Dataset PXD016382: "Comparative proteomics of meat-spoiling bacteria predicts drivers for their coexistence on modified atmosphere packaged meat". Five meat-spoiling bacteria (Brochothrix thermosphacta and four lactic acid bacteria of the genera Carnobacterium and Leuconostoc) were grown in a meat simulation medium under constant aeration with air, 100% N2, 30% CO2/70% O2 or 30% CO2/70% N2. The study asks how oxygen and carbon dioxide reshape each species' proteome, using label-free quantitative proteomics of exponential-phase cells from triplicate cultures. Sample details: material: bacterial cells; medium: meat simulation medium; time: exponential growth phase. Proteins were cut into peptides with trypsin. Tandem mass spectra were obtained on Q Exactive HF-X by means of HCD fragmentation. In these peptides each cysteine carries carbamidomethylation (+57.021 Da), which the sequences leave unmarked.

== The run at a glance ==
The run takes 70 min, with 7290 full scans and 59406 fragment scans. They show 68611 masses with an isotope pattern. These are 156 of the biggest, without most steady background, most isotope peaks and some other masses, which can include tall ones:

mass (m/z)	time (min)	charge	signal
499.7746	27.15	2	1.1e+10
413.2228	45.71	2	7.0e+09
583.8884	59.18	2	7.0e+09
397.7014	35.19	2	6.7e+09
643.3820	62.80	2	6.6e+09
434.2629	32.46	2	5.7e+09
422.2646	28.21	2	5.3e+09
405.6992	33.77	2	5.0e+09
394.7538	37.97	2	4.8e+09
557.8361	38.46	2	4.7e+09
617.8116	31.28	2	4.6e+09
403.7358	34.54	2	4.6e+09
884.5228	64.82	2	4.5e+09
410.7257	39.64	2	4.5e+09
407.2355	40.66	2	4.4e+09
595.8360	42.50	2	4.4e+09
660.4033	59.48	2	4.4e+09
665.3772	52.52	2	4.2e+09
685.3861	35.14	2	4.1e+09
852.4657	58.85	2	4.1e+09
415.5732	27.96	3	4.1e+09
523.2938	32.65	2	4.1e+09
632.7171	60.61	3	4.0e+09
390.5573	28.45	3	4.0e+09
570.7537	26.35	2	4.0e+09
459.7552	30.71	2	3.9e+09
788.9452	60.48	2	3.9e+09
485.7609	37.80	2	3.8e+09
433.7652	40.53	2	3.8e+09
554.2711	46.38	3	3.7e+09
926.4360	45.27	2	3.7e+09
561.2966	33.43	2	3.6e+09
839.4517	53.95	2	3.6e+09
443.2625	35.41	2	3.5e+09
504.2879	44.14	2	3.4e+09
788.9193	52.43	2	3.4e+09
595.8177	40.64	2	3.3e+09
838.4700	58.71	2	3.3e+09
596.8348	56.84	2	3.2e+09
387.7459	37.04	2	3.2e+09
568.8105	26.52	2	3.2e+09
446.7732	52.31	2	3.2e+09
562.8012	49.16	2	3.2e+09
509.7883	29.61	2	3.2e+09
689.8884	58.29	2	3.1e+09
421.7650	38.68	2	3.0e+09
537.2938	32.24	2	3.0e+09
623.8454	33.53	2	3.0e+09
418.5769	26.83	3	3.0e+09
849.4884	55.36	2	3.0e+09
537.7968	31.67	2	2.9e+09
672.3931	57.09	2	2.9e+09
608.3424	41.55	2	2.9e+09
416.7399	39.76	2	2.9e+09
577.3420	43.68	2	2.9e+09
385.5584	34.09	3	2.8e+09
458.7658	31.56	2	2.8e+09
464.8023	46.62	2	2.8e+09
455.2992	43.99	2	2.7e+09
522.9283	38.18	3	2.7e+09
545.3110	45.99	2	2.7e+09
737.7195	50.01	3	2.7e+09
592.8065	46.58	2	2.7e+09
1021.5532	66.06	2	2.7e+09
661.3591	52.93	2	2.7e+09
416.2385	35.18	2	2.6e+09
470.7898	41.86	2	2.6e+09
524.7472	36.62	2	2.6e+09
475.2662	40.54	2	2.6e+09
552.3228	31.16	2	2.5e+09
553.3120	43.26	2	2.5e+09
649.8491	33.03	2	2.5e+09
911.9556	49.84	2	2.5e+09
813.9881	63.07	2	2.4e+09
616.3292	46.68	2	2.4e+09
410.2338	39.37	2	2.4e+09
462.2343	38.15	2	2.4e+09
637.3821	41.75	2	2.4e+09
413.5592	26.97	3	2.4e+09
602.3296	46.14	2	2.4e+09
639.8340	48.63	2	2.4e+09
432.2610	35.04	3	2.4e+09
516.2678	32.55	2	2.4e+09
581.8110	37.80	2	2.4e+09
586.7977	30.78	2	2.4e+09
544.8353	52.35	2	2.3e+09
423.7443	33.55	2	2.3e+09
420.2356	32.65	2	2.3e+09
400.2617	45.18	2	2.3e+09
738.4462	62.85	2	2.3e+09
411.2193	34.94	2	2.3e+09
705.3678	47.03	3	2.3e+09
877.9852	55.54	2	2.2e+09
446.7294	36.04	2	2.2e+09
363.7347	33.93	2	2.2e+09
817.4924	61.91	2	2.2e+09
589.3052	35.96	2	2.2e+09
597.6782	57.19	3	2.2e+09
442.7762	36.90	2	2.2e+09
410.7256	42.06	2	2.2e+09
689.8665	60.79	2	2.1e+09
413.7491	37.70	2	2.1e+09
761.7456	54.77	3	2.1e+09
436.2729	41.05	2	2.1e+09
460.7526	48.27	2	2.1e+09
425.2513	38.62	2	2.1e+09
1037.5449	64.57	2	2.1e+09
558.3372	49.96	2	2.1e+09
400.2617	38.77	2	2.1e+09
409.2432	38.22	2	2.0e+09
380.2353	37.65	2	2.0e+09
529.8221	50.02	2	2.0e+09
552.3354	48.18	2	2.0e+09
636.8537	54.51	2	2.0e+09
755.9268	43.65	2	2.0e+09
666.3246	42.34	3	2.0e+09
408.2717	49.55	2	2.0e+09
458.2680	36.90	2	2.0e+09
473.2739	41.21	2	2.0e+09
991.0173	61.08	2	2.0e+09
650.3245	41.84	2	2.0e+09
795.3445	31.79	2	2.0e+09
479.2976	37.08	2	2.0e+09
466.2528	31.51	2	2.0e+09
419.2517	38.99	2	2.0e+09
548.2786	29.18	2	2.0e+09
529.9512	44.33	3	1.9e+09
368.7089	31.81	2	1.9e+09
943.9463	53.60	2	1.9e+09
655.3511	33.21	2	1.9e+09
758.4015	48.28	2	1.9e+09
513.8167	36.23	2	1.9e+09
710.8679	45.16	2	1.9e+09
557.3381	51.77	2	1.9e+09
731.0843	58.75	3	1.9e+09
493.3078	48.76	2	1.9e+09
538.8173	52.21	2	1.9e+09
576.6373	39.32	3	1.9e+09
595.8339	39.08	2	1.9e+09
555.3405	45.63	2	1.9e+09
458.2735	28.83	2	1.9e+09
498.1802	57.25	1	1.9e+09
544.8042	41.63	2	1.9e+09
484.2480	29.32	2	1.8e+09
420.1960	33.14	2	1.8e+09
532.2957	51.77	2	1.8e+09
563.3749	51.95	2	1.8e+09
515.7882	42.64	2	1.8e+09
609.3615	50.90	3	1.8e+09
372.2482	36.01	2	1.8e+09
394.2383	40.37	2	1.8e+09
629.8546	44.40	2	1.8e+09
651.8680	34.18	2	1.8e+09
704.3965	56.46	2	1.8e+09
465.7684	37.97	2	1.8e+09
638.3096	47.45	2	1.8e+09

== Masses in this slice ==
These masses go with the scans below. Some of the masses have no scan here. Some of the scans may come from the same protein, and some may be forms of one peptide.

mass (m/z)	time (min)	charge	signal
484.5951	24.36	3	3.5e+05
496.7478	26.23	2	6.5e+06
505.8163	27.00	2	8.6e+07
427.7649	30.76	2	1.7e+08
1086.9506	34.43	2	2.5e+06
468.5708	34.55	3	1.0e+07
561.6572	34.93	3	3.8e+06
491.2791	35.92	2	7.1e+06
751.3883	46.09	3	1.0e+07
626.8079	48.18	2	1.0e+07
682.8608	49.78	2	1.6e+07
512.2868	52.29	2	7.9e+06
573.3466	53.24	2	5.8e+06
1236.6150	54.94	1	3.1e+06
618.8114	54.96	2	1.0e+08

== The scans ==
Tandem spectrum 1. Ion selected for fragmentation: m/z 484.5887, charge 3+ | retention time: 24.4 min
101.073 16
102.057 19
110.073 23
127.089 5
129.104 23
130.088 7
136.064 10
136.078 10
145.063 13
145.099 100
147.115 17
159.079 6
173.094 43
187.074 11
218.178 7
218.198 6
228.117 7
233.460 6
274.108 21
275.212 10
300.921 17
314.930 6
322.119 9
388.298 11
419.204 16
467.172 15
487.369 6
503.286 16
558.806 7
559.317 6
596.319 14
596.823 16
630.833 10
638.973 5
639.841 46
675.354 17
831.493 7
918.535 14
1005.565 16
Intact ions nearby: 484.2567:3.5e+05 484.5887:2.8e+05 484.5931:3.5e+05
Putative peptide: TASGESSSEQVIKK via the M+1 peak [very likely, 90%]
Source protein: DUF1510 domain-containing protein (BTBSAS_110038, A0A291KHM4)
Fragment matches:
- 101.073: Imm-Q
- 102.057: Imm-E
- 129.104: y1-18
- 130.088: y1-17
- 145.063: int. SG
- 145.099: a2
- 147.115: y1
- 159.079: int. AS
- 173.094: b2
- 187.074: int. GE
- 274.108: int. SGE
- 275.212: y2
- 388.298: y3
- 487.369: y4
- 503.286: y9(2+)
- 558.806: y10-18(2+)
- 596.319: y11(2+)
- 596.823: y11(2+)+i
- 630.833: y12-18(2+)
- 639.841: y12(2+)
- 675.354: y13(2+)
- 831.493: y7
- 918.535: y8
- 1005.565: y9

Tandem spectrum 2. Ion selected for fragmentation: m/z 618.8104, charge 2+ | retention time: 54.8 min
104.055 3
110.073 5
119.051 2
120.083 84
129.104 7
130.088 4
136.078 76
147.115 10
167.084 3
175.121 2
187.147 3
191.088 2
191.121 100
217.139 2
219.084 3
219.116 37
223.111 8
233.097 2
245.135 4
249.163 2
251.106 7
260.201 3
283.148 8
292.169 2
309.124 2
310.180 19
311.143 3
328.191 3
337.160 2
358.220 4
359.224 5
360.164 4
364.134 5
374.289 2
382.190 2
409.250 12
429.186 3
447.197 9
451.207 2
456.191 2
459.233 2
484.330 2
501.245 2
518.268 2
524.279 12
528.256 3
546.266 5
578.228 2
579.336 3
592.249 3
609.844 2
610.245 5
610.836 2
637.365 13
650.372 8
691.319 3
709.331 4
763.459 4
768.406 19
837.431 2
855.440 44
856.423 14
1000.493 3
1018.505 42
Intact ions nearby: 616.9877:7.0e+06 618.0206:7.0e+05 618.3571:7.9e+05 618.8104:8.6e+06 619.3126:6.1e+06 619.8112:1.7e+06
Putative peptide: AFYSMLDVYK [near certain, 99%]
Source protein: Uncharacterized protein (BTBSAS_110049, A0A1D2KJ00)
Fragment matches:
- 104.055: Imm-M
- 120.083: Imm-F
- 129.104: y1-18
- 130.088: y1-17
- 136.078: Imm-Y
- 147.115: y1
- 191.088: int. SM-28
- 191.121: a2
- 217.139: int. ML-28
- 219.084: int. SM
- 219.116: b2
- 223.111: int. YS-28
- 233.097: int. YS-18
- 245.135: int. ML
- 251.106: int. YS
- 283.148: int. FY-28
- 292.169: y2-18
- 310.180: y2
- 311.143: int. FY
- 328.191: int. LDV
- 360.164: int. MLD
- 409.250: y3
- 447.197: int. SMLD
- 451.207: b4-18
- 459.233: int. MLDV
- 501.245: y8-17(2+)
- 524.279: y4
- 637.365: y5
- 768.406: y6
- 837.431: y7-18
- 855.440: y7
- 1000.493: y8-18
- 1018.505: y8

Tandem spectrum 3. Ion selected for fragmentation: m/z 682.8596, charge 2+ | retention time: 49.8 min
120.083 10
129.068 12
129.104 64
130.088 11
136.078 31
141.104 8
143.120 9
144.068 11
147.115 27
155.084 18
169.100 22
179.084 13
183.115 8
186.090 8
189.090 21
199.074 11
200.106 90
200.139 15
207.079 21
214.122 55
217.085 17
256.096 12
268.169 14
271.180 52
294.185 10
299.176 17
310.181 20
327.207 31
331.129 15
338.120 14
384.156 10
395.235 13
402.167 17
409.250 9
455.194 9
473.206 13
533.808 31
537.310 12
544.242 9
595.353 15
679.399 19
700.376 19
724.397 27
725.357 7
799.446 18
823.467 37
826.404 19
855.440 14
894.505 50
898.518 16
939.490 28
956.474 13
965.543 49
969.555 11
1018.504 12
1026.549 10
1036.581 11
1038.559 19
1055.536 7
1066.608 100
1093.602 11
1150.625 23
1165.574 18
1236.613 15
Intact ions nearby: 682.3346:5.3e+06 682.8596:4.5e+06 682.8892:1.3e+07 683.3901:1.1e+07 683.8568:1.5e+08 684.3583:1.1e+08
Compared with scan 2, this peptide measures about 128.10 Da heavier. Shared peaks include scan 2's y1, y2, y3, y7 and y8.
Putative peptide: KAFYSMLDVYK [very likely, 90%]
Source protein: Uncharacterized protein (BTBSAS_110049, A0A1D2KJ00)
Fragment matches:
- 120.083: Imm-F
- 129.104: y1-18
- 130.088: y1-17
- 136.078: Imm-Y
- 147.115: y1
- 183.115: b2-17
- 200.139: b2
- 310.181: y2
- 409.250: y3
- 855.440: y7
- 956.474: b8
- 1018.504: y8
- 1055.536: b9
- 1165.574: y9
- 1236.613: y10
Likely co-fragmented peptide: DTGGAAAVESLTFK, 2+, precursor 683.86. Ions: b2 217.085, y2 294.185, b4 331.129, y3 395.235, b5 402.167, b6 473.206, b7 544.242, y5 595.353, y6 724.397, y7 823.467, y8 894.505, y9 965.543, y10 1036.581, y11 1093.602, y12 1150.625

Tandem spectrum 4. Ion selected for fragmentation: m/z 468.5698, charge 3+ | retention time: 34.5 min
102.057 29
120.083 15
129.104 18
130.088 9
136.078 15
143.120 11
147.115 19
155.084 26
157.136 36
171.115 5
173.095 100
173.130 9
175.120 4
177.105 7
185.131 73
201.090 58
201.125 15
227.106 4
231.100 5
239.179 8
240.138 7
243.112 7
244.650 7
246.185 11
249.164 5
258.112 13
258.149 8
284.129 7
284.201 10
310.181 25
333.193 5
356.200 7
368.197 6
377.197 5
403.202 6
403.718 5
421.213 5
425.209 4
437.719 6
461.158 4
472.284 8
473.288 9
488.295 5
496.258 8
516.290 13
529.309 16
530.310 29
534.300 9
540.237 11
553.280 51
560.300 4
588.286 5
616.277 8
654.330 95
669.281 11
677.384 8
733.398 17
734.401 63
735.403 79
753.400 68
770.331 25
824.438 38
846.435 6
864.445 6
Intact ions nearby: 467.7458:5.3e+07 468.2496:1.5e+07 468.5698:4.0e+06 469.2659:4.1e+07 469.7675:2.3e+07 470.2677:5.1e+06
Putative peptide: EKYIVTEDDYK via the M+1 peak [near certain, 99%]
Source protein: Uncharacterized protein (BTBSAS_110049, A0A1D2KJ00)
Fragment matches:
- 102.057: a1
- 129.104: y1-18
- 130.088: y1-17
- 136.078: Imm-Y
- 147.115: y1
- 240.138: b2-18
- 258.149: b2
- 310.181: y2
- 403.202: b3-18
- 421.213: b3
- 425.209: y3
- 461.158: int. TEDD
- 516.290: b4-18
- 534.300: b4
- 540.237: y4
- 669.281: y5
- 770.331: y6
- 846.435: b7-17

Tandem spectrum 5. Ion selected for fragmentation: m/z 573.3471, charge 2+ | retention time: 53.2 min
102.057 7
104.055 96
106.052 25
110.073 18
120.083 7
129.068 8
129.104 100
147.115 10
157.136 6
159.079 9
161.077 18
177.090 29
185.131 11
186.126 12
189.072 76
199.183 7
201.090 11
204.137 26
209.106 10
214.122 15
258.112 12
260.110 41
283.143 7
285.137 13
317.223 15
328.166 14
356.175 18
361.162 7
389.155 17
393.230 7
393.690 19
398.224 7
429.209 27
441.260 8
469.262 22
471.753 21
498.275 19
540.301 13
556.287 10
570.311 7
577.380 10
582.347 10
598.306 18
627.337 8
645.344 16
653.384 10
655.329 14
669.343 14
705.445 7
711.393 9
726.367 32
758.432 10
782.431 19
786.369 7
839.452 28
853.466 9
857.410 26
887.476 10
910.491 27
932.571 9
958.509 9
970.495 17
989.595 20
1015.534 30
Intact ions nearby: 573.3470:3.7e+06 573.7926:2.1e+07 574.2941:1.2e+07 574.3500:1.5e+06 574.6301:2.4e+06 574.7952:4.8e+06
Putative peptide: MPVIAGFLIGK [near certain, 99%]
Source protein: histidine kinase (KII88_08575, A0AB35G0X2, Leuconostoc gelidum)
Fragment matches:
- 104.055: Imm-M
- 120.083: Imm-F
- 129.104: y1-18
- 147.115: y1
- 186.126: y2-18
- 204.137: y2
- 317.223: y3
- 441.260: b4
- 577.380: y5
- 705.445: y7

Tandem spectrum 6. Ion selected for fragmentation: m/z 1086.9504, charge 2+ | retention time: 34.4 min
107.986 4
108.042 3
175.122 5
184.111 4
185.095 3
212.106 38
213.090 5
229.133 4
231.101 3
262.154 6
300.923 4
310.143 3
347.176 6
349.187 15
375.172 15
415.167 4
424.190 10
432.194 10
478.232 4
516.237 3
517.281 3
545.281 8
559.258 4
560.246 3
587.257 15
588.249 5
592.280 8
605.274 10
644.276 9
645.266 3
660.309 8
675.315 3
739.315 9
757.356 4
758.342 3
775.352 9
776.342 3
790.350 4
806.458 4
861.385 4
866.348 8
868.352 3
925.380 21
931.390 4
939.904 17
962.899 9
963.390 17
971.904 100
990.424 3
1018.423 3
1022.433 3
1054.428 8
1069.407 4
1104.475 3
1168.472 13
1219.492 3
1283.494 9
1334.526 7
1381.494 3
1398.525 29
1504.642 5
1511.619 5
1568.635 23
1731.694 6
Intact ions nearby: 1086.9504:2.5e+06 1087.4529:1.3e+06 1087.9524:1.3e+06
Putative peptide: ETPNYGIDDNEGEM(ox)NESSR [near certain, 99%]
Source protein: DUF1510 domain-containing protein (BTBSAS_110038, A0A291KHM4)
Fragment matches:
- 175.122: y1
- 184.111: int. PN-28
- 212.106: int. PN
- 213.090: b2-18
- 231.101: b2
- 262.154: y2
- 310.143: b3-18
- 349.187: y3
- 375.172: int. PNY
- 424.190: b4-18
- 432.194: int. PNYG
- 478.232: y4
- 545.281: int. PNYGI
- 587.257: b5-18
- 592.280: y5
- 605.274: b5
- 644.276: b6-18
- 645.266: b6-17
- 660.309: int. PNYGID
- 675.315: y6-64
- 739.315: y6
- 757.356: b7-18
- 758.342: b7-17
- 861.385: y8-64
- 866.348: y15(2+)
- 868.352: y7
- 925.380: y8
- 939.904: y17-64(2+)
- 962.899: y17-18(2+)
- 963.390: y17-17(2+)
- 971.904: y17(2+)
- 990.424: y9-64
- 1022.433: y18(2+)
- 1054.428: y9
- 1104.475: y10-64
- 1168.472: y10
- 1219.492: y11-64
- 1283.494: y11
- 1334.526: y12-64
- 1381.494: y12-17
- 1398.525: y12
- 1504.642: y14-64
- 1511.619: y13
- 1568.635: y14
- 1731.694: y15

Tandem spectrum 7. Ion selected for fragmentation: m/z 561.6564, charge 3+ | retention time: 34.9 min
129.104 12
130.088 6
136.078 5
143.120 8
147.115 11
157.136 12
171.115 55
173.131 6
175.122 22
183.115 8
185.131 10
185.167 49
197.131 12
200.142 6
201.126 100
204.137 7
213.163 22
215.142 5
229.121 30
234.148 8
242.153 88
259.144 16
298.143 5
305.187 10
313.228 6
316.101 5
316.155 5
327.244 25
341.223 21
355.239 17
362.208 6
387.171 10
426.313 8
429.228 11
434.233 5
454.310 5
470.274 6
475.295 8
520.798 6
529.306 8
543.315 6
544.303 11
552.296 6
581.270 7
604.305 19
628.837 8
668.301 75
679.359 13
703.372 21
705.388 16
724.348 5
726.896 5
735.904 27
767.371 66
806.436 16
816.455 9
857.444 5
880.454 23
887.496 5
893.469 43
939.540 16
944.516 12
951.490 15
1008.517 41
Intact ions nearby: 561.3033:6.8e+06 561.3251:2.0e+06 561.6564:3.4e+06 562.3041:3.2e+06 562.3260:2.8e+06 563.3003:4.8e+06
Putative peptide: VILTTDTPGKQPEGVK [very likely, 90%]
Source protein: DUF1510 domain-containing protein (BTBSAS_110038, A0A291KHM4)
Fragment matches:
- 129.104: y1-18
- 130.088: y1-17
- 147.115: y1
- 185.167: a2
- 213.163: b2
- 470.274: y9(2+)
- 520.798: y10(2+)
- 529.306: y5
- 628.837: y12(2+)
- 679.359: y13(2+)
- 726.896: y14-18(2+)
- 735.904: y14(2+)
- 939.540: y9

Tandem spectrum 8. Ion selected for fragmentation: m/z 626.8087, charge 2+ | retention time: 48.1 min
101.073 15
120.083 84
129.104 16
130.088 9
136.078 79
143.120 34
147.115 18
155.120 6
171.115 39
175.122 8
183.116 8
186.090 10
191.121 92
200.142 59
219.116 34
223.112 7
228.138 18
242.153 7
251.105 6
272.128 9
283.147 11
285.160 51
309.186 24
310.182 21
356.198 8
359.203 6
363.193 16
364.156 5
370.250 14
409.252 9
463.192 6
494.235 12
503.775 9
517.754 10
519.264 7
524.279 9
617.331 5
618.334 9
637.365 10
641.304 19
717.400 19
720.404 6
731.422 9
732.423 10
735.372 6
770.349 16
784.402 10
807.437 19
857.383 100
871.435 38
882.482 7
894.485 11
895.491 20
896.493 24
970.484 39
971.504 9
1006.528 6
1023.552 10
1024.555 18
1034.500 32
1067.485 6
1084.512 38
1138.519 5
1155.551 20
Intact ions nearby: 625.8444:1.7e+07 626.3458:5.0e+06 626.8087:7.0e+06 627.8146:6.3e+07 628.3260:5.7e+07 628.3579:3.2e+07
Against scan 2, the neutral mass is about 16.00 Da heavier. The peaks in common include that scan's b2, y1, y2, y3, y4 and y5. Shifted by that mass: scan 2's y6 to 784.402, y7 to 871.435, y8 to 1034.500.
Putative peptide: AFYSM(ox)LDVYK [near certain, 99%]
Source protein: Uncharacterized protein (BTBSAS_110049, A0A1D2KJ00)
Fragment matches:
- 120.083: Imm-F
- 129.104: y1-18
- 130.088: y1-17
- 136.078: Imm-Y
- 147.115: y1
- 191.121: a2
- 219.116: b2
- 310.182: y2
- 409.252: y3
- 463.192: int. SM(ox)LD
- 517.754: y8(2+)
- 524.279: y4
- 637.365: y5
- 720.404: y6-64
- 784.402: y6
- 807.437: y7-64
- 871.435: y7
- 1034.500: y8

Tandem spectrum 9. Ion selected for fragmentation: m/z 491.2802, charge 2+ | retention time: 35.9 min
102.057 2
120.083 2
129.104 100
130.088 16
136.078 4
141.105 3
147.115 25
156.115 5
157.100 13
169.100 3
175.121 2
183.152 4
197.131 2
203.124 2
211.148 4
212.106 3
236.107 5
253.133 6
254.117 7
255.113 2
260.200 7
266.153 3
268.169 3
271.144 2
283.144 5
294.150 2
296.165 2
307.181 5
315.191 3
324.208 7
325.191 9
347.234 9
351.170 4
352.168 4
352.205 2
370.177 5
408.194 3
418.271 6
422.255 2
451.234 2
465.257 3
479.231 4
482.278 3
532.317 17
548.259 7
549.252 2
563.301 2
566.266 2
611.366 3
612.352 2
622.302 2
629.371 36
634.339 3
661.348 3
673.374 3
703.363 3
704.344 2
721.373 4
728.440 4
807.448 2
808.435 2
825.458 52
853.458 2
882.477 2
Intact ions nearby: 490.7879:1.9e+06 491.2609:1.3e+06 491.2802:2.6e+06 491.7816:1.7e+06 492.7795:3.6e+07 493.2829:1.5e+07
Putative peptide: not identified

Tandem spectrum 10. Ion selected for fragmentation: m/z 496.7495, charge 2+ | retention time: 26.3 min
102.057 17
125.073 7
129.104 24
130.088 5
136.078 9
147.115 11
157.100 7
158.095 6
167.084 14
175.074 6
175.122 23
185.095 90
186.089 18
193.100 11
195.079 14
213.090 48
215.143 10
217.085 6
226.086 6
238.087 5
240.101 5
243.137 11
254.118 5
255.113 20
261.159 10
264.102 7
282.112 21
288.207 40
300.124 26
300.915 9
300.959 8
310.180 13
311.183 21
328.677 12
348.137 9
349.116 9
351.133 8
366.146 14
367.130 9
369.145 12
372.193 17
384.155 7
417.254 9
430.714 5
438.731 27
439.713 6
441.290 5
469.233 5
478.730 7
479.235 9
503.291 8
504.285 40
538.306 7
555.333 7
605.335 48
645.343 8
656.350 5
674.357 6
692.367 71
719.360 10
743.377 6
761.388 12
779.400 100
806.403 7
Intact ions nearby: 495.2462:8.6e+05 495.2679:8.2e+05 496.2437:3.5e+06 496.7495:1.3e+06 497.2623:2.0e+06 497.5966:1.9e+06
Putative peptide: DPSSTSEIR via the M+1 peak [near certain, 99%]
Source protein: Uncharacterized protein (BTBSAS_110049, A0A1D2KJ00)
Fragment matches:
- 102.057: Imm-E
- 158.095: y1-17
- 175.074: int. SS
- 175.122: y1
- 185.095: a2
- 195.079: b2-18
- 213.090: b2
- 215.143: int. EI-28
- 217.085: int. SE
- 243.137: int. EI
- 282.112: b3-18
- 288.207: y2
- 300.124: b3
- 369.145: b4-18
- 417.254: y3
- 438.731: y8(2+)
- 504.285: y4
- 605.335: y5
- 674.357: y6-18
- 692.367: y6
- 761.388: y7-18
- 779.400: y7

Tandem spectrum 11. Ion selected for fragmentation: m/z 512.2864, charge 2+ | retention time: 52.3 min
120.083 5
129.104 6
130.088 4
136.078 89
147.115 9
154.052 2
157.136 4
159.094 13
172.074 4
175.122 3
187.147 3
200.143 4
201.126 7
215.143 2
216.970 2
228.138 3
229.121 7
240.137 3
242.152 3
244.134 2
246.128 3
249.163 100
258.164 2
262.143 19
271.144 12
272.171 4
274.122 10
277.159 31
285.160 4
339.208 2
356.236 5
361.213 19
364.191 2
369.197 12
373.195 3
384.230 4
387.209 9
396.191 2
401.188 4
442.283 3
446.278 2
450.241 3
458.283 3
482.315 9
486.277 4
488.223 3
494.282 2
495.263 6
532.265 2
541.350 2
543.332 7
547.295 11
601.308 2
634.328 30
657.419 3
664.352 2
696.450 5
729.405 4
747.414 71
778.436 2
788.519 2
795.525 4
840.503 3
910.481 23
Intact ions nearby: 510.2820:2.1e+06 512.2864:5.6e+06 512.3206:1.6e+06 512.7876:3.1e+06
Putative peptide: LYLSWVDK [near certain, 99%]
Source protein: DUF1510 domain-containing protein (BTBSAS_110038, A0A291KHM4)
Fragment matches:
- 129.104: y1-18
- 130.088: y1-17
- 136.078: Imm-Y
- 147.115: y1
- 159.094: Imm-W
- 201.126: int. LS
- 244.134: y2-18
- 246.128: int. SW-28
- 249.163: a2
- 262.143: y2
- 274.122: int. SW
- 277.159: b2
- 361.213: y3
- 364.191: int. YLS
- 369.197: int. LSW-18
- 373.195: int. SWV
- 387.209: int. LSW
- 401.188: int. WVD
- 486.277: int. LSWV
- 488.223: int. SWVD
- 547.295: y4
- 634.328: y5
- 729.405: y6-18
- 747.414: y6
- 910.481: y7

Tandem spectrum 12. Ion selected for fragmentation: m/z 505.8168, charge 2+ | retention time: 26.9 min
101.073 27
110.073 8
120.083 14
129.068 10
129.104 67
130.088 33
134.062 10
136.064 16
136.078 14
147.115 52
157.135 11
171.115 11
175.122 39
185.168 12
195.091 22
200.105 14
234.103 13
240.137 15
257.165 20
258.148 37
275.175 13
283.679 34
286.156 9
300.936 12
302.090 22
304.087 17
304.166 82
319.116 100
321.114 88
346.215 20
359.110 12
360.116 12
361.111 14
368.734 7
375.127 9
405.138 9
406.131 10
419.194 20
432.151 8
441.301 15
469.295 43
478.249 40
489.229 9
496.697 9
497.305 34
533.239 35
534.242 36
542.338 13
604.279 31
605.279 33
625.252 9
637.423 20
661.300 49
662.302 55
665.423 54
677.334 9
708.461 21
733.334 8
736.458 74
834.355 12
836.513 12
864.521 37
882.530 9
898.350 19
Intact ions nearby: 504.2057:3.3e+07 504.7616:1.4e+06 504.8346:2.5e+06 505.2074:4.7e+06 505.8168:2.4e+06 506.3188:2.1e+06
Putative peptide: RVNVPVAQK [near certain, 99%]
Source protein: Uncharacterized protein (BTBSAS_110049, A0A1D2KJ00)
Fragment matches:
- 101.073: Imm-Q
- 129.104: y1-18
- 130.088: y1-17
- 147.115: y1
- 257.165: y2-18
- 258.148: y2-17
- 275.175: y2
- 283.679: b5(2+)
- 346.215: y3
- 368.734: b7(2+)
- 441.301: a4
- 469.295: b4
- 497.305: p-17(2+)
- 542.338: y5
- 637.423: a6
- 665.423: b6
- 708.461: a7
- 736.458: b7
- 864.521: b8

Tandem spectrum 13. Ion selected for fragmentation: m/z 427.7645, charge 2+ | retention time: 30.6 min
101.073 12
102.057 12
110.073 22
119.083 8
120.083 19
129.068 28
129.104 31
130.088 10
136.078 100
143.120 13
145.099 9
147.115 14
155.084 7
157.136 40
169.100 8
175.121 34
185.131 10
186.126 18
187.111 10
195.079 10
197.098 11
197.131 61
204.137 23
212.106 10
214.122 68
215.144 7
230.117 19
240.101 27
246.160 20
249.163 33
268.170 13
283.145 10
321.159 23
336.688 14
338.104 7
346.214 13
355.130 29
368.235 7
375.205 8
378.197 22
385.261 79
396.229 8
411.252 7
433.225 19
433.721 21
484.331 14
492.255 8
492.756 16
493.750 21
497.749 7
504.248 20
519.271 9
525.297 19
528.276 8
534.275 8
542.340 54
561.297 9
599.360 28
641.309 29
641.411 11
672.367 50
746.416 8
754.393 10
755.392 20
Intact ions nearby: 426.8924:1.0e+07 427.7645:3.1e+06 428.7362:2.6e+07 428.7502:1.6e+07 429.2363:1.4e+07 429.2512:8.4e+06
Against scan 12, the neutral mass is about 156.10 Da lighter. Shared peaks include scan 12's y1, y3 and y5.
Putative peptide: VNVPVAQK [very likely, 90%]
Source protein: Uncharacterized protein (BTBSAS_110049, A0A1D2KJ00)
Fragment matches:
- 130.088: y1-17
- 147.115: y1
- 186.126: a2
- 214.122: b2
- 346.214: y3
- 525.297: y5-17
- 542.340: y5

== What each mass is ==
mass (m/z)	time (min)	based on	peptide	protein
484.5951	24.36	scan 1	TASGESSSEQVIKK via the M+1 peak	DUF1510 domain-containing protein (A0A291KHM4)
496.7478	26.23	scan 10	DPSSTSEIR via the M+1 peak	Uncharacterized protein (A0A1D2KJ00)
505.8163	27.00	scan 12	RVNVPVAQK	Uncharacterized protein (A0A1D2KJ00)
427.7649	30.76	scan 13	VNVPVAQK	Uncharacterized protein (A0A1D2KJ00)
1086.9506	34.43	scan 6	ETPNYGIDDNEGEM(ox)NESSR	DUF1510 domain-containing protein (A0A291KHM4)
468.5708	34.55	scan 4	EKYIVTEDDYK via the M+1 peak	Uncharacterized protein (A0A1D2KJ00)
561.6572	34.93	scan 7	VILTTDTPGKQPEGVK	DUF1510 domain-containing protein (A0A291KHM4)
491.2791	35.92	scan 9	not assigned	-
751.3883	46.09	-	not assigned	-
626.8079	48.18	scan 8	AFYSM(ox)LDVYK	Uncharacterized protein (A0A1D2KJ00)
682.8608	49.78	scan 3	KAFYSMLDVYK	Uncharacterized protein (A0A1D2KJ00)
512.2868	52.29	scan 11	LYLSWVDK	DUF1510 domain-containing protein (A0A291KHM4)
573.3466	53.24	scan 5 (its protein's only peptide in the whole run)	MPVIAGFLIGK	histidine kinase (A0AB35G0X2) (rests on one peptide)
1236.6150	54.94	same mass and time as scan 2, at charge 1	AFYSMLDVYK	Uncharacterized protein (A0A1D2KJ00)
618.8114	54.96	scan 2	AFYSMLDVYK	Uncharacterized protein (A0A1D2KJ00)

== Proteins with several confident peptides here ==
- Scans 1, 6, 7 and 11: 4 peptides of DUF1510 domain-containing protein (BTBSAS_110038, A0A291KHM4). These scans cover residues 21-39, 71-100 and 212-219 of its 236 residues.
- Scans 2, 3, 4, 8, 10, 12 and 13: 6 peptides of Uncharacterized protein (BTBSAS_110049, A0A1D2KJ00). These scans cover residues 91-99, 101-111, 114-122 and 152-162 of its 176 residues.